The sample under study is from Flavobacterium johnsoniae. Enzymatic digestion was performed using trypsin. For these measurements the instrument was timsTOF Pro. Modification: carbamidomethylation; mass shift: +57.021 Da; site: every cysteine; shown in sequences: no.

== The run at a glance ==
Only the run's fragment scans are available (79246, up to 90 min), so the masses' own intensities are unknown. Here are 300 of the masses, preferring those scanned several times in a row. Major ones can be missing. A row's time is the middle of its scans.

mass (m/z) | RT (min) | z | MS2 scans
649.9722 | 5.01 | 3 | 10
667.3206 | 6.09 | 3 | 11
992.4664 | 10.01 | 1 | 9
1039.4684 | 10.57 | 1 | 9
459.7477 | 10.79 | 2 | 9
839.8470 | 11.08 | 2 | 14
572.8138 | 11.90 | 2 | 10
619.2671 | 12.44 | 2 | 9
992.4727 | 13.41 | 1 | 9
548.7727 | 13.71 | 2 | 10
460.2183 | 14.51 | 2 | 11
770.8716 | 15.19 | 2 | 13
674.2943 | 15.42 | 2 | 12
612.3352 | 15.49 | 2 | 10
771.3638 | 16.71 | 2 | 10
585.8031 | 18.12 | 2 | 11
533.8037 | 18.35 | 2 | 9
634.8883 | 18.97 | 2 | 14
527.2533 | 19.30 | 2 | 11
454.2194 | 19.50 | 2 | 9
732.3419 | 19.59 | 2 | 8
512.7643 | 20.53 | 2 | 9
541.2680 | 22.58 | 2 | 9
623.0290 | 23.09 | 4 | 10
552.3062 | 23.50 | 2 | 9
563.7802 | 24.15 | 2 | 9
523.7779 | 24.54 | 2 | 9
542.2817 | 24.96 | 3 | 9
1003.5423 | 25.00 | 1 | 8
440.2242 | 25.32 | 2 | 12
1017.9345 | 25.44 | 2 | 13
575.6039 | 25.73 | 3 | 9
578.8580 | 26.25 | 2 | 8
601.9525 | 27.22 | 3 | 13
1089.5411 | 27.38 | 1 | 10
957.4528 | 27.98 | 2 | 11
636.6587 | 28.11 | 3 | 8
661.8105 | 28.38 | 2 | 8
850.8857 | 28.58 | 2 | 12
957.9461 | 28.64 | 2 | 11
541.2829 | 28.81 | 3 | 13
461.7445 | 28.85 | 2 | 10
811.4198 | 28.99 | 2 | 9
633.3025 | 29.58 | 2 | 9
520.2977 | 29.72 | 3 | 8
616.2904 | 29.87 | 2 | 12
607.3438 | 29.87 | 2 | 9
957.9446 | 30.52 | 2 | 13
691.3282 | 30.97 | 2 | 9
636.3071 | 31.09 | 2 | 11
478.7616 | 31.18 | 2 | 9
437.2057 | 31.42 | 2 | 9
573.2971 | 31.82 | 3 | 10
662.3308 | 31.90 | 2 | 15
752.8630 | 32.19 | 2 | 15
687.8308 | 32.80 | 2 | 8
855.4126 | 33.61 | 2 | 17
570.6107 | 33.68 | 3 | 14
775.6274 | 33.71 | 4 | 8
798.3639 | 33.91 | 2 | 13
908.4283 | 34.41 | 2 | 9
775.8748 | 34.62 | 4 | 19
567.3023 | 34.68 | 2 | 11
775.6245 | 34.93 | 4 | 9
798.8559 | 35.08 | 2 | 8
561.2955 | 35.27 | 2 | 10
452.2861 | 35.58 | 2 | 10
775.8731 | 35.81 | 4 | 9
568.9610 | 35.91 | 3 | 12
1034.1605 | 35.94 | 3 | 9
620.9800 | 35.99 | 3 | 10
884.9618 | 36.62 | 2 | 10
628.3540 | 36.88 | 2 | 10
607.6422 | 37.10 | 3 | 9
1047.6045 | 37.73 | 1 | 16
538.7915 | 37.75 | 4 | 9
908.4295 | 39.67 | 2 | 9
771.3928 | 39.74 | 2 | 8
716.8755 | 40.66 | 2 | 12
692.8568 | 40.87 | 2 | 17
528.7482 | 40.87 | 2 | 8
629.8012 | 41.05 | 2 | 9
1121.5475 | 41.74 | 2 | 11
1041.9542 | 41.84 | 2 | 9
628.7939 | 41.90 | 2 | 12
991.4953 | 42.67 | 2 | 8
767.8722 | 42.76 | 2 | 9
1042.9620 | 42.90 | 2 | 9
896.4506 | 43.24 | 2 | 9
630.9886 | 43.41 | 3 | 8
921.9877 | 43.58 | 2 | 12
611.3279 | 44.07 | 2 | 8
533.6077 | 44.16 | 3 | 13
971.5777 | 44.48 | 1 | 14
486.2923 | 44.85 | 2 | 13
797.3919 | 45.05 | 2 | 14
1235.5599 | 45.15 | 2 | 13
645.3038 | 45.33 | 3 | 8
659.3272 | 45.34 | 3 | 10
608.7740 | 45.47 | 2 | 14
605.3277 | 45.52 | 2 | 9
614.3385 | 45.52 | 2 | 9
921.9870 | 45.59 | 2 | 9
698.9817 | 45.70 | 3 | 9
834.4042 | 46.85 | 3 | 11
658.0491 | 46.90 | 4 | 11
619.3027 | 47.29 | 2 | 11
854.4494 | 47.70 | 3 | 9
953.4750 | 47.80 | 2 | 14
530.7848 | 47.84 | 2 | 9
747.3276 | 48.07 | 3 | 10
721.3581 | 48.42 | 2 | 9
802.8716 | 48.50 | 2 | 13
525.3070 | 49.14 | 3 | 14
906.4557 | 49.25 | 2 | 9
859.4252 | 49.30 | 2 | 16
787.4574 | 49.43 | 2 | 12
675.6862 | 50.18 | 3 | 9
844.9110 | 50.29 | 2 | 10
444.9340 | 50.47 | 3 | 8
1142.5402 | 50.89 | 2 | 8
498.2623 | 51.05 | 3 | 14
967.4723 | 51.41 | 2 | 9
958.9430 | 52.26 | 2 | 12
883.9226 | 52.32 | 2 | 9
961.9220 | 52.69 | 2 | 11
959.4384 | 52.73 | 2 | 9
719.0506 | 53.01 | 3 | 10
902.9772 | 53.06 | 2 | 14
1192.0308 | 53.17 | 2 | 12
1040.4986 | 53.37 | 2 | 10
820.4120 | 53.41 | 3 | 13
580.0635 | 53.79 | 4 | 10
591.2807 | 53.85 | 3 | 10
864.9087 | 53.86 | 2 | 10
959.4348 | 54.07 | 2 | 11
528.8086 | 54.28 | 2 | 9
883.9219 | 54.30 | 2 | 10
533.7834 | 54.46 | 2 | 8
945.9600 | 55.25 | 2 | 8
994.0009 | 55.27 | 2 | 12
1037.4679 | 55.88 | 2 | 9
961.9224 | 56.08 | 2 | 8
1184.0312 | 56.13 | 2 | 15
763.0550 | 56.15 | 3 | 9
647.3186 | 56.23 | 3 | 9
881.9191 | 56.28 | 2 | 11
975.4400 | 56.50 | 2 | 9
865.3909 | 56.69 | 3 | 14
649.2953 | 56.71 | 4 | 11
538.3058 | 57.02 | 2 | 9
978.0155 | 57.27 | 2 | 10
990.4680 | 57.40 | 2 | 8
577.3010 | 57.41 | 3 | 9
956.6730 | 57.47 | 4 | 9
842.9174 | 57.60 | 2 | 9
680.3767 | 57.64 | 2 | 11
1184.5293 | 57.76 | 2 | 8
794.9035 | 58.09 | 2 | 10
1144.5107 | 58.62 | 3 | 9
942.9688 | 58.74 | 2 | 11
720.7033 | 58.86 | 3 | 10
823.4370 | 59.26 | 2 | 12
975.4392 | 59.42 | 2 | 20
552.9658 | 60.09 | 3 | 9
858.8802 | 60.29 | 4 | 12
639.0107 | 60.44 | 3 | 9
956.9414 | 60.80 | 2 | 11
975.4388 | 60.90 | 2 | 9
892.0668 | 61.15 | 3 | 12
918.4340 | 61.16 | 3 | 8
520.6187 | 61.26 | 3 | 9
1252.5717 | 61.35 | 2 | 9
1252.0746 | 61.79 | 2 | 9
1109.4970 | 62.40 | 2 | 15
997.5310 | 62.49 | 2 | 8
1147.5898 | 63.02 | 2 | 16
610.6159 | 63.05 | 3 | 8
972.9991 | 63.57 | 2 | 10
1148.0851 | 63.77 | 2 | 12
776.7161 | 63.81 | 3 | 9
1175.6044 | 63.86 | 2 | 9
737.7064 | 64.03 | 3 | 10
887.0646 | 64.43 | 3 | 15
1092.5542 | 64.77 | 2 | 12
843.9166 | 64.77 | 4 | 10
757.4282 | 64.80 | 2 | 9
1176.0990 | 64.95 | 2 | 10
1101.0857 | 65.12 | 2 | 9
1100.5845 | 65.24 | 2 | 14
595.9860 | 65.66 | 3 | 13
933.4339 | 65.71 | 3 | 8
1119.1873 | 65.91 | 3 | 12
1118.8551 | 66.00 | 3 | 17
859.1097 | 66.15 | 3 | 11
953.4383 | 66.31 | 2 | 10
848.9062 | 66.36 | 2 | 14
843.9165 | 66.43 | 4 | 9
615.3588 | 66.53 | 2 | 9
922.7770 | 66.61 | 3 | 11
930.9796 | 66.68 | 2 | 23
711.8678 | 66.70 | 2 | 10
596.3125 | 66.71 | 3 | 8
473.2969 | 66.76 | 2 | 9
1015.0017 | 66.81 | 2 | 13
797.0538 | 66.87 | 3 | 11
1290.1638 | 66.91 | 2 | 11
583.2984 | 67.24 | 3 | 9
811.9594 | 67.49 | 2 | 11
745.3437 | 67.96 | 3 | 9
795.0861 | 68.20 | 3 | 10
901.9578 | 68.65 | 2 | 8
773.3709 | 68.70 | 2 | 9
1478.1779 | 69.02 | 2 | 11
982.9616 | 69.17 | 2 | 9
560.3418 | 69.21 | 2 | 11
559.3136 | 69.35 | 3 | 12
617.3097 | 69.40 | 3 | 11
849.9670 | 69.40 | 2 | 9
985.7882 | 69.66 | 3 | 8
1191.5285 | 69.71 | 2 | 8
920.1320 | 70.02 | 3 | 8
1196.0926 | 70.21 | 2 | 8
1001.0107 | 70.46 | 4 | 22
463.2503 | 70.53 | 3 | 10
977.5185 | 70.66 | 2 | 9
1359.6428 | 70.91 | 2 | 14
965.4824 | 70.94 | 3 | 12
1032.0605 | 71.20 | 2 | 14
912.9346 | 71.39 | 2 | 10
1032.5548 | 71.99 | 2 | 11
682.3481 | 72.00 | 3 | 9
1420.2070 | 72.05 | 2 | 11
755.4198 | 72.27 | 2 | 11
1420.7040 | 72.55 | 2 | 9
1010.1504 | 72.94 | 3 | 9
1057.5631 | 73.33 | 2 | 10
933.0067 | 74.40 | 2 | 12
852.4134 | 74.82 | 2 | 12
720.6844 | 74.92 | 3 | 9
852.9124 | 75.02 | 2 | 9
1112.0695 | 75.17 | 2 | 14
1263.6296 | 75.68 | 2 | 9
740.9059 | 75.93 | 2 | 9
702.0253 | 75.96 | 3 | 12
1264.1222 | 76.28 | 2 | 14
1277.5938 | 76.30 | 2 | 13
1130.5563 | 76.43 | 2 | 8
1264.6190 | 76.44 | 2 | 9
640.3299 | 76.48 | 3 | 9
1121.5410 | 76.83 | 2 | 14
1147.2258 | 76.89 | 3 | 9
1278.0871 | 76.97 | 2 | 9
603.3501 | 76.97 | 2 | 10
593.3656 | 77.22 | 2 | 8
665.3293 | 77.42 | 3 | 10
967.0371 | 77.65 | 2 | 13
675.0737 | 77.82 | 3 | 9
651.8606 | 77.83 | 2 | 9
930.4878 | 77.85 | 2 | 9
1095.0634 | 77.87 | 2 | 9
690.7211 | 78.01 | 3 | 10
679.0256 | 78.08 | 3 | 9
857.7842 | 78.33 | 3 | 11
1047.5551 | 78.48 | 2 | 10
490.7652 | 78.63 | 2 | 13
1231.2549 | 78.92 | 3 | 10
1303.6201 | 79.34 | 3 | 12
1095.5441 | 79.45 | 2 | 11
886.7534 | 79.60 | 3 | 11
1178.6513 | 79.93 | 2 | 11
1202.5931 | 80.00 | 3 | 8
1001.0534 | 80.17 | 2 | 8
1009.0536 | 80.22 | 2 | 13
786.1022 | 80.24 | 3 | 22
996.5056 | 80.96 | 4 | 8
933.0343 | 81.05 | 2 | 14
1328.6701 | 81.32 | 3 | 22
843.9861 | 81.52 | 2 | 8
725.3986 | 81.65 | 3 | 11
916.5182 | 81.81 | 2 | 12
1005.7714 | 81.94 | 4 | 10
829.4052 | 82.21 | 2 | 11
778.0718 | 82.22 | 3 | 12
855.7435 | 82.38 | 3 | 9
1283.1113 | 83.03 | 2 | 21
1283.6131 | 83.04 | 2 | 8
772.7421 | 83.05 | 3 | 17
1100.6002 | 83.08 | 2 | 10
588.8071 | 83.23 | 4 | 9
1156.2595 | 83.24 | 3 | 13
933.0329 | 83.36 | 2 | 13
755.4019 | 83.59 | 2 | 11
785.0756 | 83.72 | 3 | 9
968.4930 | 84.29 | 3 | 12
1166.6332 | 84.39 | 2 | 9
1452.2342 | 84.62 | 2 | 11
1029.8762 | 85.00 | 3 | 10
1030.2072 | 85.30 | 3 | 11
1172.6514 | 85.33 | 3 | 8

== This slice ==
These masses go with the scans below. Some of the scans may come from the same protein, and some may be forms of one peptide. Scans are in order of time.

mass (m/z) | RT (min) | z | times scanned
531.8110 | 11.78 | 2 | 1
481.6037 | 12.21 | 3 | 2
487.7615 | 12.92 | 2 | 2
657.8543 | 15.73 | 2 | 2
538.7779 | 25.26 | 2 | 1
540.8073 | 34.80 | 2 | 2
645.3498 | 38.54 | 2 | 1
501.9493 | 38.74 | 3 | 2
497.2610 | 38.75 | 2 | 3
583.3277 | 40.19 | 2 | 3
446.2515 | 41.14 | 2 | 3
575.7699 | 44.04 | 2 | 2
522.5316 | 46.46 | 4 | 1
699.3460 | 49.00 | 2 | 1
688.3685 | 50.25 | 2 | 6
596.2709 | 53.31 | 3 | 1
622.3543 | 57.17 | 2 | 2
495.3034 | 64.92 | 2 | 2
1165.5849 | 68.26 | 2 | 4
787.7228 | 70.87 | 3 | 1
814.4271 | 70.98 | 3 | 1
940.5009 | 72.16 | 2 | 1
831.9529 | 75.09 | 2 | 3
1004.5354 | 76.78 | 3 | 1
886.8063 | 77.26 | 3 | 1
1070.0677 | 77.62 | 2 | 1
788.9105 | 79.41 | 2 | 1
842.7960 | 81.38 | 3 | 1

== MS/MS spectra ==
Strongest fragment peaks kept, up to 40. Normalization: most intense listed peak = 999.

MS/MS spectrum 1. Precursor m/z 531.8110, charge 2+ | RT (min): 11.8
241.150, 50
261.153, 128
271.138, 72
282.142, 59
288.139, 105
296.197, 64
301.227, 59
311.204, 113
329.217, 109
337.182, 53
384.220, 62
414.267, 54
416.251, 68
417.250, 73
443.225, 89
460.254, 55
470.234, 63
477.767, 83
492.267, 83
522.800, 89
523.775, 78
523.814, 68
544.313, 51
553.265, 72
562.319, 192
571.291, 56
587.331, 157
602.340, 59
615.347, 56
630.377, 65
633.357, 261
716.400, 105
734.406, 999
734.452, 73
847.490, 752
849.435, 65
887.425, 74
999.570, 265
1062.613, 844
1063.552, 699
Peptide matches:
1. SKITATSLNK (99%)
Annotation: y2 +NK = 261.153; y5 +TSL = 562.319; y6 +A = 633.357; y7 +T = 734.406; y8 +I = 847.490; b3 +SKI = 329.217; b6 +TAT = 602.340; y5-18 = 544.313; y6-18 = 615.347; y7-18 = 716.400; b3-18 = 311.204; a3 = 301.227; parent-18(2+) = 522.800; parent = 1062.613

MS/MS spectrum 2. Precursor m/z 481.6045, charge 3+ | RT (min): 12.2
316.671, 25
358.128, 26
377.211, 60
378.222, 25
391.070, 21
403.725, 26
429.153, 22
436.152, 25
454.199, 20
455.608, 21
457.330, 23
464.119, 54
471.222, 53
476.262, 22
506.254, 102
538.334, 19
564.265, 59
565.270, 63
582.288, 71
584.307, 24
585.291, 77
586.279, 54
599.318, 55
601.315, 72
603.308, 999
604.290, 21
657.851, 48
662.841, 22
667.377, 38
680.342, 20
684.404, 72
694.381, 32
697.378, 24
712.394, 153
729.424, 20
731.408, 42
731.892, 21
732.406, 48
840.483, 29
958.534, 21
Peptide matches:
1. KLNENLKPETTR (99%)
Annotation: y3 +TTR = 377.211; y4 +E = 506.254; y5 +P = 603.308; y6 +K = 731.408; y8 +NL = 958.534; y10(2+) +NE = 601.315; y11(2+) +L = 657.851; b5 = 599.318; b6 +L = 712.394; b7 +K = 840.483; y5-18 = 585.291; y5-17 = 586.279; b5-17 = 582.288; b6-18 = 694.381; a6 = 684.404; int LNEN = 471.222

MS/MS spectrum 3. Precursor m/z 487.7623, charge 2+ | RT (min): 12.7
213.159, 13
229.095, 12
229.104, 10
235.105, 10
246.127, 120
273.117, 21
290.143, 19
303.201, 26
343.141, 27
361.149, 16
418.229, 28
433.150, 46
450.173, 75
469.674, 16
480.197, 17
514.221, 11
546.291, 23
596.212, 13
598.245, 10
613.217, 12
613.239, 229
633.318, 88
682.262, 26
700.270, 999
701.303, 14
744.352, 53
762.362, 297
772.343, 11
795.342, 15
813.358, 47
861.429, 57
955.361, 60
Peptide matches:
1. LVESAEQAK (99%)
Annotation: y5 = 546.291; y6 +S = 633.318; y7 +E = 762.362; y8 +V = 861.429; b2 +LV = 213.159; y7-18 = 744.352
Another precursor seems to contribute: CISYCDR, charge 2, m/z 487.20; its peaks: y2 = 290.143; y3 = 450.173; y4 = 613.239; y5 = 700.270; y6 = 813.358

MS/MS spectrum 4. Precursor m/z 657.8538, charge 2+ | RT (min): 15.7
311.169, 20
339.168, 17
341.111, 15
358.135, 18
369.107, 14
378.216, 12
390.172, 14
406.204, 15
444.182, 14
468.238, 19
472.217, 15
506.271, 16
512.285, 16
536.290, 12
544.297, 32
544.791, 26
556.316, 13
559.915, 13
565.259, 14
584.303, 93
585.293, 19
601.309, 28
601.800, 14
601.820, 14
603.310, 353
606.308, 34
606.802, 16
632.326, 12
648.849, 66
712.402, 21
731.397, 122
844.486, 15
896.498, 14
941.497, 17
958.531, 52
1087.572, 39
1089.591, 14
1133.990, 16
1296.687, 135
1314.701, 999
Compared with scan 2, the neutral mass is about 128.10 Da lighter. The peaks in common include that scan's y5, y6, y8 and y10(2+). Moved by the same mass: that scan's b6 to 584.303 (b5 here).
Peptide matches:
1. LNENLKPETTR (99%)
Annotation: y5 = 603.310; y6 +K = 731.397; y7 +L = 844.486; y8 +N = 958.531; y9 +E = 1087.572; y9(2+) = 544.297; y10(2+) +N = 601.309; b5 = 584.303; b6 +K = 712.402; y5-18 = 585.293; y8-17 = 941.497; b3-18 = 339.168; parent-18(2+) = 648.849; parent = 1314.701; int NEN = 358.135

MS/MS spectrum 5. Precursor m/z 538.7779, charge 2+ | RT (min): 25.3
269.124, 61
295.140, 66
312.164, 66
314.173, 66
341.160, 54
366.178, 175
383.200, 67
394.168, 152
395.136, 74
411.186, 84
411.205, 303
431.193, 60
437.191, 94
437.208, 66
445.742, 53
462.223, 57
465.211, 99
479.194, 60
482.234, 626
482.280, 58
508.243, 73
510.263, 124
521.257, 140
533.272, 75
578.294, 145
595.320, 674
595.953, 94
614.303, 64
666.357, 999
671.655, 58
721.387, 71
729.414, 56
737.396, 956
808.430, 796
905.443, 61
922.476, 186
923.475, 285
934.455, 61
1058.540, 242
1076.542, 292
Peptide matches:
1. GPNAAALYGSR (99%)
Annotation: y6 = 666.357; y7 +A = 737.396; y8 +A = 808.430; y9 +N = 922.476; y10(2+) +P = 510.263; b3 +GPN = 269.124; b5 +AA = 411.205; b6 +A = 482.234; b7 +L = 595.320; y9-17 = 905.443; b5-17 = 394.168; b6-17 = 465.211; b7-17 = 578.294; parent = 1076.542

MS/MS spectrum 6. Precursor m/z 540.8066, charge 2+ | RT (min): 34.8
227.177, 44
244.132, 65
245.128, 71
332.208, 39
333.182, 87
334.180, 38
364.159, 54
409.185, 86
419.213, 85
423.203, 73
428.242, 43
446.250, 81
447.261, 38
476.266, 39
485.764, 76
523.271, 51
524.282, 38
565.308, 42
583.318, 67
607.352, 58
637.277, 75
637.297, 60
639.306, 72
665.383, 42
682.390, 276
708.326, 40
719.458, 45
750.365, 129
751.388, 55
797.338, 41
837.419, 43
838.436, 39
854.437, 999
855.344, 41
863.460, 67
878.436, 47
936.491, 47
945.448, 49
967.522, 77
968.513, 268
Peptide matches:
1. IIGDVHLDAK (99%)
Annotation: y3 +DAK = 333.182; y5 +HL = 583.318; y6 +V = 682.390; y8 +GD = 854.437; y9 +I = 967.522; b2 +II = 227.177; b8 = 863.460; y5-18 = 565.308; y8-17 = 837.419; y8-17(2+) = 419.213; int GDVH = 409.185

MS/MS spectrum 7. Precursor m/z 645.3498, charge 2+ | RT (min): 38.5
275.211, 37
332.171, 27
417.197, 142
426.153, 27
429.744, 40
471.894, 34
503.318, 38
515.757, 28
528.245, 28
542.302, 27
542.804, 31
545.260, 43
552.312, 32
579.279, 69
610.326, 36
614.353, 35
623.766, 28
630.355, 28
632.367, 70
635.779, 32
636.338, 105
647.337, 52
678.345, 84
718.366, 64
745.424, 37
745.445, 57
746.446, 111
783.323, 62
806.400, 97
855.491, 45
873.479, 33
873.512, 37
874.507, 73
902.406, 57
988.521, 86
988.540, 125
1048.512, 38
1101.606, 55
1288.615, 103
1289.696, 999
Peptide matches:
1. STLDQIEDIKK (99%)
Annotation: y2 +KK = 275.211; y4 +DI = 503.318; y5 +E = 632.367; y6 +I = 745.445; y7 +Q = 873.512; y8 +D = 988.540; y9 +L = 1101.606; b4 = 417.197; b5 +Q = 545.260; b8 +IED = 902.406; y5-18 = 614.353; y7-18 = 855.491; y9-18(2+) = 542.302; y9-17(2+) = 542.804; parent-18(2+) = 636.338; parent = 1289.696

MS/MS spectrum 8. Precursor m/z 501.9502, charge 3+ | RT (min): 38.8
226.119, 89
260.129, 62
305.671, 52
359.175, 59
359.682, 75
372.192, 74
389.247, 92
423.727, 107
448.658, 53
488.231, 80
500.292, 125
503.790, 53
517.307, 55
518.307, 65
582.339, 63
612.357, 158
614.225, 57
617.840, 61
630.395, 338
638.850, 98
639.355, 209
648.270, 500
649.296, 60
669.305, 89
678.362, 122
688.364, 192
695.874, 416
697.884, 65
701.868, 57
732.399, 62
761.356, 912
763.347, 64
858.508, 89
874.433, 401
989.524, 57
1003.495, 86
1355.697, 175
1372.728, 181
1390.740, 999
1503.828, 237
Peptide matches:
1. LNDRFDILQNKK (99%)
Annotation: y3 +NKK = 389.247; y4 +Q = 517.307; y5 +L = 630.395; y7 +DI = 858.508; y10(2+) +DRF = 638.850; y11 +N = 1390.740; y11(2+) = 695.874; b6 = 761.356; b7 +I = 874.433; y11-18 = 1372.728; parent = 1503.828

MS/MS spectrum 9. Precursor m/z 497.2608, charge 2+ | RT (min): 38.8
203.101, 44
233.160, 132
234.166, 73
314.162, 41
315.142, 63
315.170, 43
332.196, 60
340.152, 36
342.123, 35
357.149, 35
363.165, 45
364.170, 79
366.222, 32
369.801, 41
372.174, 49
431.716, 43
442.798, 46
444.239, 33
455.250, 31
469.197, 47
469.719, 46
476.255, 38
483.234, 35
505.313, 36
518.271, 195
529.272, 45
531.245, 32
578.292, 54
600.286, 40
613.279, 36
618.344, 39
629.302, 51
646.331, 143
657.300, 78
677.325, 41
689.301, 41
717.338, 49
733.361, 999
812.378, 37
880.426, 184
Peptide matches:
1. LFSQWQGK (99%)
Annotation: y3 +QGK = 332.196; y4 +W = 518.271; y5 +Q = 646.331; y6 +S = 733.361; y7 +F = 880.426; b4 = 476.255; y3-17 = 315.170; y5-17 = 629.302; y7-18(2+) = 431.716; int QW = 315.142; int FSQ = 363.165

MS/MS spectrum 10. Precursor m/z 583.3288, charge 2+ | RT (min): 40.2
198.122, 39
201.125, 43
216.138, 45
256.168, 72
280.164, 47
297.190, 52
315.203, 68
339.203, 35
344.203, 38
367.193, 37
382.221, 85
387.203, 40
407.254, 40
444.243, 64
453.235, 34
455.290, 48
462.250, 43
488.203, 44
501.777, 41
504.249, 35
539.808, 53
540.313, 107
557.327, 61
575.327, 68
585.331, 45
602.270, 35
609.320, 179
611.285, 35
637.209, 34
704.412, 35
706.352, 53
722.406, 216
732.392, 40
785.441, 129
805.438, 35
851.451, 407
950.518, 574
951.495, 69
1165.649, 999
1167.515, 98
Peptide matches:
1. SKVEILDYAK (99%)
Annotation: y5 = 609.320; y6 +I = 722.406; y7 +E = 851.451; y8 +V = 950.518; y9(2+) +K = 539.808; b2 +SK = 216.138; b3 +V = 315.203; b4 +E = 444.243; b5 +I = 557.327; b7 +LD = 785.441; y2-17 = 201.125; b2-18 = 198.122; b3-18 = 297.190; parent = 1165.649

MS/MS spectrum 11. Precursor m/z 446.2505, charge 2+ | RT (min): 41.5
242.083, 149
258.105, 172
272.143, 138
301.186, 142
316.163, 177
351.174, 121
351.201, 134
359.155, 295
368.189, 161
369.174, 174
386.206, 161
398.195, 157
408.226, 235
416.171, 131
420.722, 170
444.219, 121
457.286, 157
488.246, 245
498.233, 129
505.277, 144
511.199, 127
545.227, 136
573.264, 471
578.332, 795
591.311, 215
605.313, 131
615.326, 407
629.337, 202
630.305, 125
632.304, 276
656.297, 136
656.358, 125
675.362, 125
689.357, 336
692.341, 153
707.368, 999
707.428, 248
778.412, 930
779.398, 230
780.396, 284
Peptide matches:
1. LAEGLNFK (95%)
Annotation: y3 +NFK = 408.226; y5 +GL = 578.332; y6 +E = 707.368; y7 +A = 778.412; y6-18 = 689.357

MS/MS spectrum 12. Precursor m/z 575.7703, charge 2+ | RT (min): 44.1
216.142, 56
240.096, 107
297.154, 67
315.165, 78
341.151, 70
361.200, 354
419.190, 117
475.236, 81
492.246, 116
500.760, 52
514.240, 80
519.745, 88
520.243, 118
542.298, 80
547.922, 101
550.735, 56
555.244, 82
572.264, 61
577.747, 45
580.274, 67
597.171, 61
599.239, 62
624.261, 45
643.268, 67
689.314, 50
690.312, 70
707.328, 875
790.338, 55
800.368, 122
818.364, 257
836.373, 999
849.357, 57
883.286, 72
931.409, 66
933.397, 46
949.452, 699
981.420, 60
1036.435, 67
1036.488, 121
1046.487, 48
Peptide matches:
1. NSLEQSMWR (99%)
Annotation: y2 +WR = 361.200; y3 +M = 492.246; y5 +QS = 707.328; y6 +E = 836.373; y7 +L = 949.452; y7(2+) = 475.236; y8 +S = 1036.488; b3 +NSL = 315.165; b5 +EQ = 572.264; b7 +SM = 790.338; y5-18 = 689.314; y5-17 = 690.312; y6-18 = 818.364; b3-18 = 297.154; b5-17 = 555.244

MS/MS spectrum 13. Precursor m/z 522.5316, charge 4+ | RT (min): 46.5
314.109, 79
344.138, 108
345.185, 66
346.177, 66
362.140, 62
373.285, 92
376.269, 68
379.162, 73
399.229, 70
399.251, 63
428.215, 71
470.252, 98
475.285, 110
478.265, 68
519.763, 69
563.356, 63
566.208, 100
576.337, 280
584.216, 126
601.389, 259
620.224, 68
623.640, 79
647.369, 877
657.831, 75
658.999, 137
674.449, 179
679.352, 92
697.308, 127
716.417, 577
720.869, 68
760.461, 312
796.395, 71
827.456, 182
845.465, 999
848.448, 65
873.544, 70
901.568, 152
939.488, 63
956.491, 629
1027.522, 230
Peptide matches: unidentified

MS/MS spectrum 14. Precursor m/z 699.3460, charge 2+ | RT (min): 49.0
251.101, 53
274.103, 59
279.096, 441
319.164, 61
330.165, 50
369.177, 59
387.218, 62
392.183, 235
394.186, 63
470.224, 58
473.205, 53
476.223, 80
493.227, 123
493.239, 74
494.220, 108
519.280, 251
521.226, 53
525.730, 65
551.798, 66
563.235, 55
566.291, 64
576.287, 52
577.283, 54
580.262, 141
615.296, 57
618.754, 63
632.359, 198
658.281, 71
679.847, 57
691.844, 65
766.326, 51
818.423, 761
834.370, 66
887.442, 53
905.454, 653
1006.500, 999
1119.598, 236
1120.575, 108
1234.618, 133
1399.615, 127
Peptide matches:
1. YDITSGEITVDGK (99%)
Annotation: y3 +DGK = 319.164; y5 +TV = 519.280; y6 +I = 632.359; y8 +GE = 818.423; y9 +S = 905.454; y10 +T = 1006.500; y11 +I = 1119.598; y12 +D = 1234.618; b2 +YD = 279.096; b3 +I = 392.183; b4 +T = 493.227; b5 +S = 580.262; b7 +GE = 766.326; y9-18 = 887.442; a2 = 251.101; int SGE = 274.103; int DIT = 330.165

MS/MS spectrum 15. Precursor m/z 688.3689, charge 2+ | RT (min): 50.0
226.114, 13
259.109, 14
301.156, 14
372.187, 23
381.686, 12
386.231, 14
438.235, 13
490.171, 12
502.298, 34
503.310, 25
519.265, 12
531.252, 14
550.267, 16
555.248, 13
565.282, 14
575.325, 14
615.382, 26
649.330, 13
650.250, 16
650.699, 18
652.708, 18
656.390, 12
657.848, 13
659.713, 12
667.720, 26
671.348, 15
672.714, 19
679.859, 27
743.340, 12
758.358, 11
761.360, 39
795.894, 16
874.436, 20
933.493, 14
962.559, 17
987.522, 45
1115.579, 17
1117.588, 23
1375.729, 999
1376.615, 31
Relative to scan 8, the neutral mass is about 128.11 Da lighter. Shared peaks include that scan's b6 and b7. Moved by the same mass: scan 8's y5 to 502.298 (y4 here).
Peptide matches:
1. LNDRFDILQNK (90%)
Annotation: y4 = 502.298; y5 +I = 615.382; b6 = 761.360; b7 +I = 874.436; b8 +L = 987.522; b9 +Q = 1115.579; y3-17 = 372.187; b6-18 = 743.340; parent-17(2+) = 679.859; parent = 1375.729

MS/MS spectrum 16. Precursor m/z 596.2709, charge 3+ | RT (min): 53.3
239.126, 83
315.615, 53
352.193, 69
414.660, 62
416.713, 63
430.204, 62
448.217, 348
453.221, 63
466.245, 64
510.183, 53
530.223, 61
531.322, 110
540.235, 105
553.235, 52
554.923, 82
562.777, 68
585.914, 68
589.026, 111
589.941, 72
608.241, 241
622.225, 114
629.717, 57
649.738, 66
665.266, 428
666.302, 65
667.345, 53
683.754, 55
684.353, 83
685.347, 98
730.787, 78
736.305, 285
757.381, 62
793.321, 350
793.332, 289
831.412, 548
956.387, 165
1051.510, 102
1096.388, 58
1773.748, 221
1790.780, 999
Peptide matches:
1. NATHLFFYGAGCGTDR (90%)
Annotation: y4 = 448.217; y5 +C = 608.241; y6 +G = 665.266; y7 +A = 736.305; y8 +G = 793.321; y9 +Y = 956.387; b6 = 684.353; b7 +F = 831.412; b9 +YG = 1051.510; y4-18 = 430.204

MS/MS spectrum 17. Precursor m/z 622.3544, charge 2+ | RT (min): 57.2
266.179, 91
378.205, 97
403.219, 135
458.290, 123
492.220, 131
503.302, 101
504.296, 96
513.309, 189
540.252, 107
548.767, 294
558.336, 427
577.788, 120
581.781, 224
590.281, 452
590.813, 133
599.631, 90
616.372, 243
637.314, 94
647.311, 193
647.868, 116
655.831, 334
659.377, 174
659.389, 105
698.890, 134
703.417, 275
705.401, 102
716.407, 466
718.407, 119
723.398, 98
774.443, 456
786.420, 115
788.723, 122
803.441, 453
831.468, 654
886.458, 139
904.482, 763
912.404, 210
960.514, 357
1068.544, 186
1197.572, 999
Peptide matches:
1. LGLEGASITAVGR (99%)
Annotation: y5 = 503.302; y6 +I = 616.372; y7 +S = 703.417; y8 +A = 774.443; y9 +G = 831.468; y10 +E = 960.514; b8-18 = 723.398
Another precursor seems to contribute: KDSIHTDDLATIIYTSGTTGRPK, charge 4, m/z 623.32; its peaks: y5 = 558.336; y6 = 659.389; y7 = 716.407; y8 = 803.441; y9 = 904.482; b8 = 912.404; b11 = 1197.572

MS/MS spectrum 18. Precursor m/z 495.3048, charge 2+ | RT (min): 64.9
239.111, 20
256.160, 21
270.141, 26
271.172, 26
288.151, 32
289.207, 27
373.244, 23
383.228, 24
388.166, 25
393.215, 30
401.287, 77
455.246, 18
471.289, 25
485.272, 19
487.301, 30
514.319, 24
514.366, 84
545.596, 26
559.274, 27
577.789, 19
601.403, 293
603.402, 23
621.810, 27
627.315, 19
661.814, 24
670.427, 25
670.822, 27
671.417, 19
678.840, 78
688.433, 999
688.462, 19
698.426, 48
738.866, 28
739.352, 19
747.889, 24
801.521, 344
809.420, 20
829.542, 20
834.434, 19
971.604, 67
Peptide matches:
1. STISSLLLR (99%)
Annotation: y3 +LLR = 401.287; y4 +L = 514.366; y5 +S = 601.403; y6 +S = 688.433; y7 +I = 801.521; y2-17 = 271.172; y6-18 = 670.427; y6-17 = 671.417

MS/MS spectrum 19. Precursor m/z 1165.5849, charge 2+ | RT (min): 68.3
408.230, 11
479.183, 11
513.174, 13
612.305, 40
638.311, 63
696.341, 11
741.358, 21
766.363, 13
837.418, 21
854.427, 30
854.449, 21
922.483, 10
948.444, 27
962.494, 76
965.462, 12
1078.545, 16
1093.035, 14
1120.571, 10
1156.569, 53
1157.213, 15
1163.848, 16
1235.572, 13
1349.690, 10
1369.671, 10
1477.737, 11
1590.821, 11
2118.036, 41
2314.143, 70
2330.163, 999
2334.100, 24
Peptide matches:
1. VNNNGIEIQLDGTPVQTENFK (90%)
Annotation: y3 +NFK = 408.230; y5 +TE = 638.311; y6 +Q = 766.363; y8 +PV = 962.494; y10 +GT = 1120.571; y11 +D = 1235.572; b6 = 612.305; b7 +E = 741.358; b8 +I = 854.427; b8-17 = 837.418; b9-17 = 965.462; b10-17 = 1078.545; parent-18(2+) = 1156.569

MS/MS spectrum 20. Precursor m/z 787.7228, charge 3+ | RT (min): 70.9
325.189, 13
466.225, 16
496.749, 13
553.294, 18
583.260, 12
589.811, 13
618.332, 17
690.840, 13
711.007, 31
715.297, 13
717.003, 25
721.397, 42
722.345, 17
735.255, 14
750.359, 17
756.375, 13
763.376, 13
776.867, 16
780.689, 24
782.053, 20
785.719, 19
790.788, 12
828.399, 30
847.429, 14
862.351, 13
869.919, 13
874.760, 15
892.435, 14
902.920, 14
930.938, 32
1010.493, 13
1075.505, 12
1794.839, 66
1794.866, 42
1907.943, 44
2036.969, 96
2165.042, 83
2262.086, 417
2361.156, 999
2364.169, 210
Peptide matches:
1. VPQELMDQWELRDPVTNYK (90%)
Annotation: y6 = 721.397; y9(2+) +LRD = 553.294; y14 = 1794.839; y15 +L = 1907.943; y16 +E = 2036.969; y17 +Q = 2165.042; y17(3+) = 722.345; y18 +P = 2262.086; b3 +VPQ = 325.189; b12(2+) = 763.376; y16-17(2+) = 1010.493; parent-17(3+) = 782.053; parent = 2361.156

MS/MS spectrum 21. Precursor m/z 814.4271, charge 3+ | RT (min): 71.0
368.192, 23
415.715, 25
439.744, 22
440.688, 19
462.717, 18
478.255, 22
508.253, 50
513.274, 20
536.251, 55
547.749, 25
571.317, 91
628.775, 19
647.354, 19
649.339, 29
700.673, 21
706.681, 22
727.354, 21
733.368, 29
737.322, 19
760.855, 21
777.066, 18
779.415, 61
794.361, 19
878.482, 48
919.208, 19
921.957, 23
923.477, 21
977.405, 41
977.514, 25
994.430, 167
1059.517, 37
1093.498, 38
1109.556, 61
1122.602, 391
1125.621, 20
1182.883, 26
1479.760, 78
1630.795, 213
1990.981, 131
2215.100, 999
Peptide matches:
1. LIPQFYSNGEAVPFVAHPNNVK (90%)
Annotation: y5 = 571.317; y7 +AH = 779.415; y8 +V = 878.482; y8(2+) = 439.744; y9(2+) +F = 513.274; y10 +P = 1122.602; y17(2+) = 921.957; y19(2+) +QF = 1059.517; y19(3+) = 706.681; y20 +P = 2215.100; int PQFY = 536.251; int PFVAHP = 649.339; int PQFYSN = 737.322

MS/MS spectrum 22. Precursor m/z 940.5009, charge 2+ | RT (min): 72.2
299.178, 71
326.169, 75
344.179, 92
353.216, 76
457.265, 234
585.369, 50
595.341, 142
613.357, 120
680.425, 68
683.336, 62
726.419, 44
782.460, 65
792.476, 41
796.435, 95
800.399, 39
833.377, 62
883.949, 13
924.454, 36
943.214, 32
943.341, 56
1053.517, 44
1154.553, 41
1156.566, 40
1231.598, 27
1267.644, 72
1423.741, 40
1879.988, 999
Peptide matches:
1. LTEIGVLTEELDEKYK (90%)
Annotation: y7 = 924.454; y8 +E = 1053.517; y9 +T = 1154.553; y10 +L = 1267.644; y12 +GV = 1423.741; y15(2+) +TEI = 883.949; b3 +LTE = 344.179; b4 +I = 457.265; b6 +GV = 613.357; b3-18 = 326.169; b6-18 = 595.341; parent = 1879.988

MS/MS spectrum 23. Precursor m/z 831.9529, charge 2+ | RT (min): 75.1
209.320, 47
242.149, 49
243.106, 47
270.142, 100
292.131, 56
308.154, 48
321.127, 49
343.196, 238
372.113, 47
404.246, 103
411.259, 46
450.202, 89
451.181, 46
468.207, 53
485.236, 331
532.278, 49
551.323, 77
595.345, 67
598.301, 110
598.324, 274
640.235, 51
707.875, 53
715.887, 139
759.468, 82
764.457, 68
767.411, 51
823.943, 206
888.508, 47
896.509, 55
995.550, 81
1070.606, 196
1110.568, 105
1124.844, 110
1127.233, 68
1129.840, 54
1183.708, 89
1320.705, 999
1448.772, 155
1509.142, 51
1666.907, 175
Peptide matches:
1. TLQPLDTETIFASVK (90%)
Annotation: y4 = 404.246; y5 +F = 551.323; y9 = 995.550; y10 +D = 1110.568; y12 +PL = 1320.705; y13 +Q = 1448.772; b3 +TLQ = 343.196; y13-18(2+) = 715.887

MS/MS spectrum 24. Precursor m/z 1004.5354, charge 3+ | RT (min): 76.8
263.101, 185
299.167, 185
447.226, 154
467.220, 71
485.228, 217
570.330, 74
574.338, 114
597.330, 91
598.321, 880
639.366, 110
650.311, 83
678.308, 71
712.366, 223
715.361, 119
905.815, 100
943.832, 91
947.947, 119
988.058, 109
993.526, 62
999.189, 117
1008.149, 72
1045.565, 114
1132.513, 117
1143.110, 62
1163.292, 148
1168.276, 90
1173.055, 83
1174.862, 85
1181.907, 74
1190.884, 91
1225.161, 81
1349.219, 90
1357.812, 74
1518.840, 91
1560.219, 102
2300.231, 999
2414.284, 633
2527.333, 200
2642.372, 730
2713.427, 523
Peptide matches:
1. NAIADLNPNDIETLTVLKGPNAAALYGSR (60%)
Annotation: y22 = 2300.231; y23 +N = 2414.284; y24 +L = 2527.333; y25 +D = 2642.372; y26 +A = 2713.427; b3 +NAI = 299.167; b5 +AD = 485.228; b6 +L = 598.321; b7 +N = 712.366; b20(2+) = 1045.565; b5-18 = 467.220; a6 = 570.330

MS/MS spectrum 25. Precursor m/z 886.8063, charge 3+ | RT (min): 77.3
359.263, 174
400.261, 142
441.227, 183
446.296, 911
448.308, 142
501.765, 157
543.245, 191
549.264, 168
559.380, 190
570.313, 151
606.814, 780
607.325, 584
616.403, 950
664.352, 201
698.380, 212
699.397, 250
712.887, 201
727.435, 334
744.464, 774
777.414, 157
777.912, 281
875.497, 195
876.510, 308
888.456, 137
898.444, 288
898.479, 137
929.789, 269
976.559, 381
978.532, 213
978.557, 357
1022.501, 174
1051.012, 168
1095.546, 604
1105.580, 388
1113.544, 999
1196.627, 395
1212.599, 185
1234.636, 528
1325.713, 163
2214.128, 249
Peptide matches:
1. KVQDQVAESQVIVEETMQGISIVK (99%)
Annotation: y3 +IVK = 359.263; y4 +S = 446.296; y5 +I = 559.380; y6 +G = 616.403; y7 +Q = 744.464; y8 +M = 875.497; y9 +T = 976.559; y10 +E = 1105.580; y11 +E = 1234.636; b6 = 698.380; b8 +AE = 898.479; b10 +SQ = 1113.544; b11 +V = 1212.599; b11(2+) = 606.814; b12 +I = 1325.713; b13(2+) +V = 712.887; b14(2+) +E = 777.414; y7-17 = 727.435; b8-17(2+) = 441.227; b10-18 = 1095.546; b14(2+)+i = 777.912

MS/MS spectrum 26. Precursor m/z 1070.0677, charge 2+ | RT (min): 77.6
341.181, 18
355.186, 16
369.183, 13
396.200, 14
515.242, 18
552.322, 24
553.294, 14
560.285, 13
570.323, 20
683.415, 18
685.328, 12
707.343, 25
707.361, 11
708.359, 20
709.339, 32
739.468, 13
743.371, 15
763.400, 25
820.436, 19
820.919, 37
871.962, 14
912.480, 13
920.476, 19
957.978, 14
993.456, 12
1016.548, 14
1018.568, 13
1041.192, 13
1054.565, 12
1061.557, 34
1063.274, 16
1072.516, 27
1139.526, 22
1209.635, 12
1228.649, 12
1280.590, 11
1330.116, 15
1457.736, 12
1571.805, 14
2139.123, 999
Peptide matches:
1. GLLNTAINDPNPVLFFEHK (90%)
Annotation: y4 = 560.285; y5 +F = 707.343; y6 +L = 820.436; y8 +PV = 1016.548; y14(2+) = 820.919; b6 = 570.323; b7 +I = 683.415; b9 +ND = 912.480; y10-18 = 1209.635; b6-18 = 552.322; b6-17 = 553.294; parent-17(2+) = 1061.557; parent = 2139.123

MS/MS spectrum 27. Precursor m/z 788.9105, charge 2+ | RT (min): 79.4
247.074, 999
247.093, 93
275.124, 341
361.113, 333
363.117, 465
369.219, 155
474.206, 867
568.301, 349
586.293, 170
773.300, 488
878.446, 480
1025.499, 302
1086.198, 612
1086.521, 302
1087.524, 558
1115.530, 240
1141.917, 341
Peptide matches:
1. DMNILINNLFQNK (90%)
Annotation: b2 +DM = 247.074; b3 +N = 361.113; b4 +I = 474.206

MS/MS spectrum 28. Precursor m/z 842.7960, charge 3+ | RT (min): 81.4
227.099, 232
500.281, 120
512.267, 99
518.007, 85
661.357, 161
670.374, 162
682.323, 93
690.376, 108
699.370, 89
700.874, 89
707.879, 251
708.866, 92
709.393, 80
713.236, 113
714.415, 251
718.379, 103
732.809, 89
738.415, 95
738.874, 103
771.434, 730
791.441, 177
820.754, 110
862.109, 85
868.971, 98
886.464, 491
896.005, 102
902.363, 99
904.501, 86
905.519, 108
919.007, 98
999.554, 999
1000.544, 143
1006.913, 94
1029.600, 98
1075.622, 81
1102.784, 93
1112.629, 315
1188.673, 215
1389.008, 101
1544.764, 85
Peptide matches:
1. VLFTTQTLGLNPEILDGPEIVTR (85%)
Annotation: y6 = 714.415; y7 +G = 771.434; y8 +D = 886.464; y9 +L = 999.554; y9(2+) = 500.281; y10 +I = 1112.629; y17(2+) = 919.007; b6 = 690.376; b7 +T = 791.441; b8 +L = 904.501; b11 +GLN = 1188.673; y12-17(2+) = 661.357; y13-17(2+) = 718.379

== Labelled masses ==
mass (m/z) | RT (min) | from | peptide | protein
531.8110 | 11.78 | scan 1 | SKITATSLNK | ABC transporter, permease/ATP-binding protein (A0A1M6TKT4)
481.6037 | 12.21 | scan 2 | KLNENLKPETTR | SusC-like TonB-dependent receptor (A5FBC3)
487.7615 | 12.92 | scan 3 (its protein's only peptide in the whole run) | LVESAEQAK | Uncharacterized protein (A5FDI3) (rests on one peptide)
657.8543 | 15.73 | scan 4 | LNENLKPETTR | SusC-like TonB-dependent receptor (A5FBC3)
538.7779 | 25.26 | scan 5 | GPNAAALYGSR | SusC-like TonB-dependent receptor (A5FBC3)
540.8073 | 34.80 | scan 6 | IIGDVHLDAK | SusC-like TonB-dependent receptor (A5FBC3)
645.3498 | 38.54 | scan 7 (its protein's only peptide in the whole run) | STLDQIEDIKK | Beta-carotene 15,15'-monooxygenase (A0A1J7BM67) (rests on one peptide)
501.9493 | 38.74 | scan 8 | LNDRFDILQNKK | BadF-type ATPase (A0A1M6XRI9)
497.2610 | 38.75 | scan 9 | LFSQWQGK | Dehydrogenase, E1 component (A5FG15)
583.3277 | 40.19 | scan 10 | SKVEILDYAK | SusC-like TonB-dependent receptor (A5FBC3)
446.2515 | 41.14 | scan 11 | LAEGLNFK | SusC-like TonB-dependent receptor (A5FBC3)
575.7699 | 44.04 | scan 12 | NSLEQSMWR | Dehydrogenase, E1 component (A5FG15)
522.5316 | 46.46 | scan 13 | unlabelled | -
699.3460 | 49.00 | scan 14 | YDITSGEITVDGK | ABC transporter, permease/ATP-binding protein (A0A1M6TKT4)
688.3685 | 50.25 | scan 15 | LNDRFDILQNK | BadF-type ATPase (A0A1M6XRI9)
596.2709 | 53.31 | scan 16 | NATHLFFYGAGCGTDR | BadF-type ATPase (A0A1M6XRI9)
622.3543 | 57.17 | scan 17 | LGLEGASITAVGR | SusC-like TonB-dependent receptor (A5FBC3)
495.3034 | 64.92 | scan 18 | STISSLLLR | ABC transporter, permease/ATP-binding protein (A0A1M6TKT4)
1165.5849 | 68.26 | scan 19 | VNNNGIEIQLDGTPVQTENFK | SusC-like TonB-dependent receptor (A5FBC3)
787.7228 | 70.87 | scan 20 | VPQELMDQWELRDPVTNYK | Dehydrogenase, E1 component (A5FG15)
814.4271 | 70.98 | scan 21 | LIPQFYSNGEAVPFVAHPNNVK | SusC-like TonB-dependent receptor (A5FBC3)
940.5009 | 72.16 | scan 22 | LTEIGVLTEELDEKYK | Dehydrogenase, E1 component (A5FG15)
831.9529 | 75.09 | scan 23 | TLQPLDTETIFASVK | Dehydrogenase, E1 component (A5FG15)
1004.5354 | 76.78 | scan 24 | NAIADLNPNDIETLTVLKGPNAAALYGSR (uncertain) | SusC-like TonB-dependent receptor (A5FBC3), if the peptide is right
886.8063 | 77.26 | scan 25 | KVQDQVAESQVIVEETMQGISIVK | ABC transporter, permease/ATP-binding protein (A0A1M6TKT4)
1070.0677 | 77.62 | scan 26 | GLLNTAINDPNPVLFFEHK | Dehydrogenase, E1 component (A5FG15)
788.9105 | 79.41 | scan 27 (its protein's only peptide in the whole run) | DMNILINNLFQNK | Beta-lactamase (A5FI36) (rests on one peptide)
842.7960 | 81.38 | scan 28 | VLFTTQTLGLNPEILDGPEIVTR | -

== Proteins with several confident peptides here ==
- Scans 1, 14, 18 and 25: 4 peptides of ABC transporter, permease/ATP-binding protein (SAMN05444388_11538, A0A1M6TKT4). These scans cover residues 12-21, 203-226, 394-402 and 404-416 of its 594 residues.
- Scans 2, 4, 5, 6, 10, 11, 17, 19 and 21: 9 peptides of SusC-like TonB-dependent receptor (Fjoh_4500, A5FBC3). These scans cover residues 230-240, 316-337, 472-489, 695-706, 757-777, 789-798 and 1001-1013 of its 1058 residues. Scan 24 may belong here too.
- Scans 8, 15 and 16: 3 peptides of BadF-type ATPase (SAMN05444388_10259, A0A1M6XRI9). These scans cover residues 46-73 of its 283 residues.
- Scans 9, 12, 20, 22, 23 and 26: 6 peptides of Dehydrogenase, E1 component (Fjoh_2840, A5FG15). These scans cover residues 85-92, 256-274, 277-292, 349-357, 491-509 and 571-585 of its 658 residues.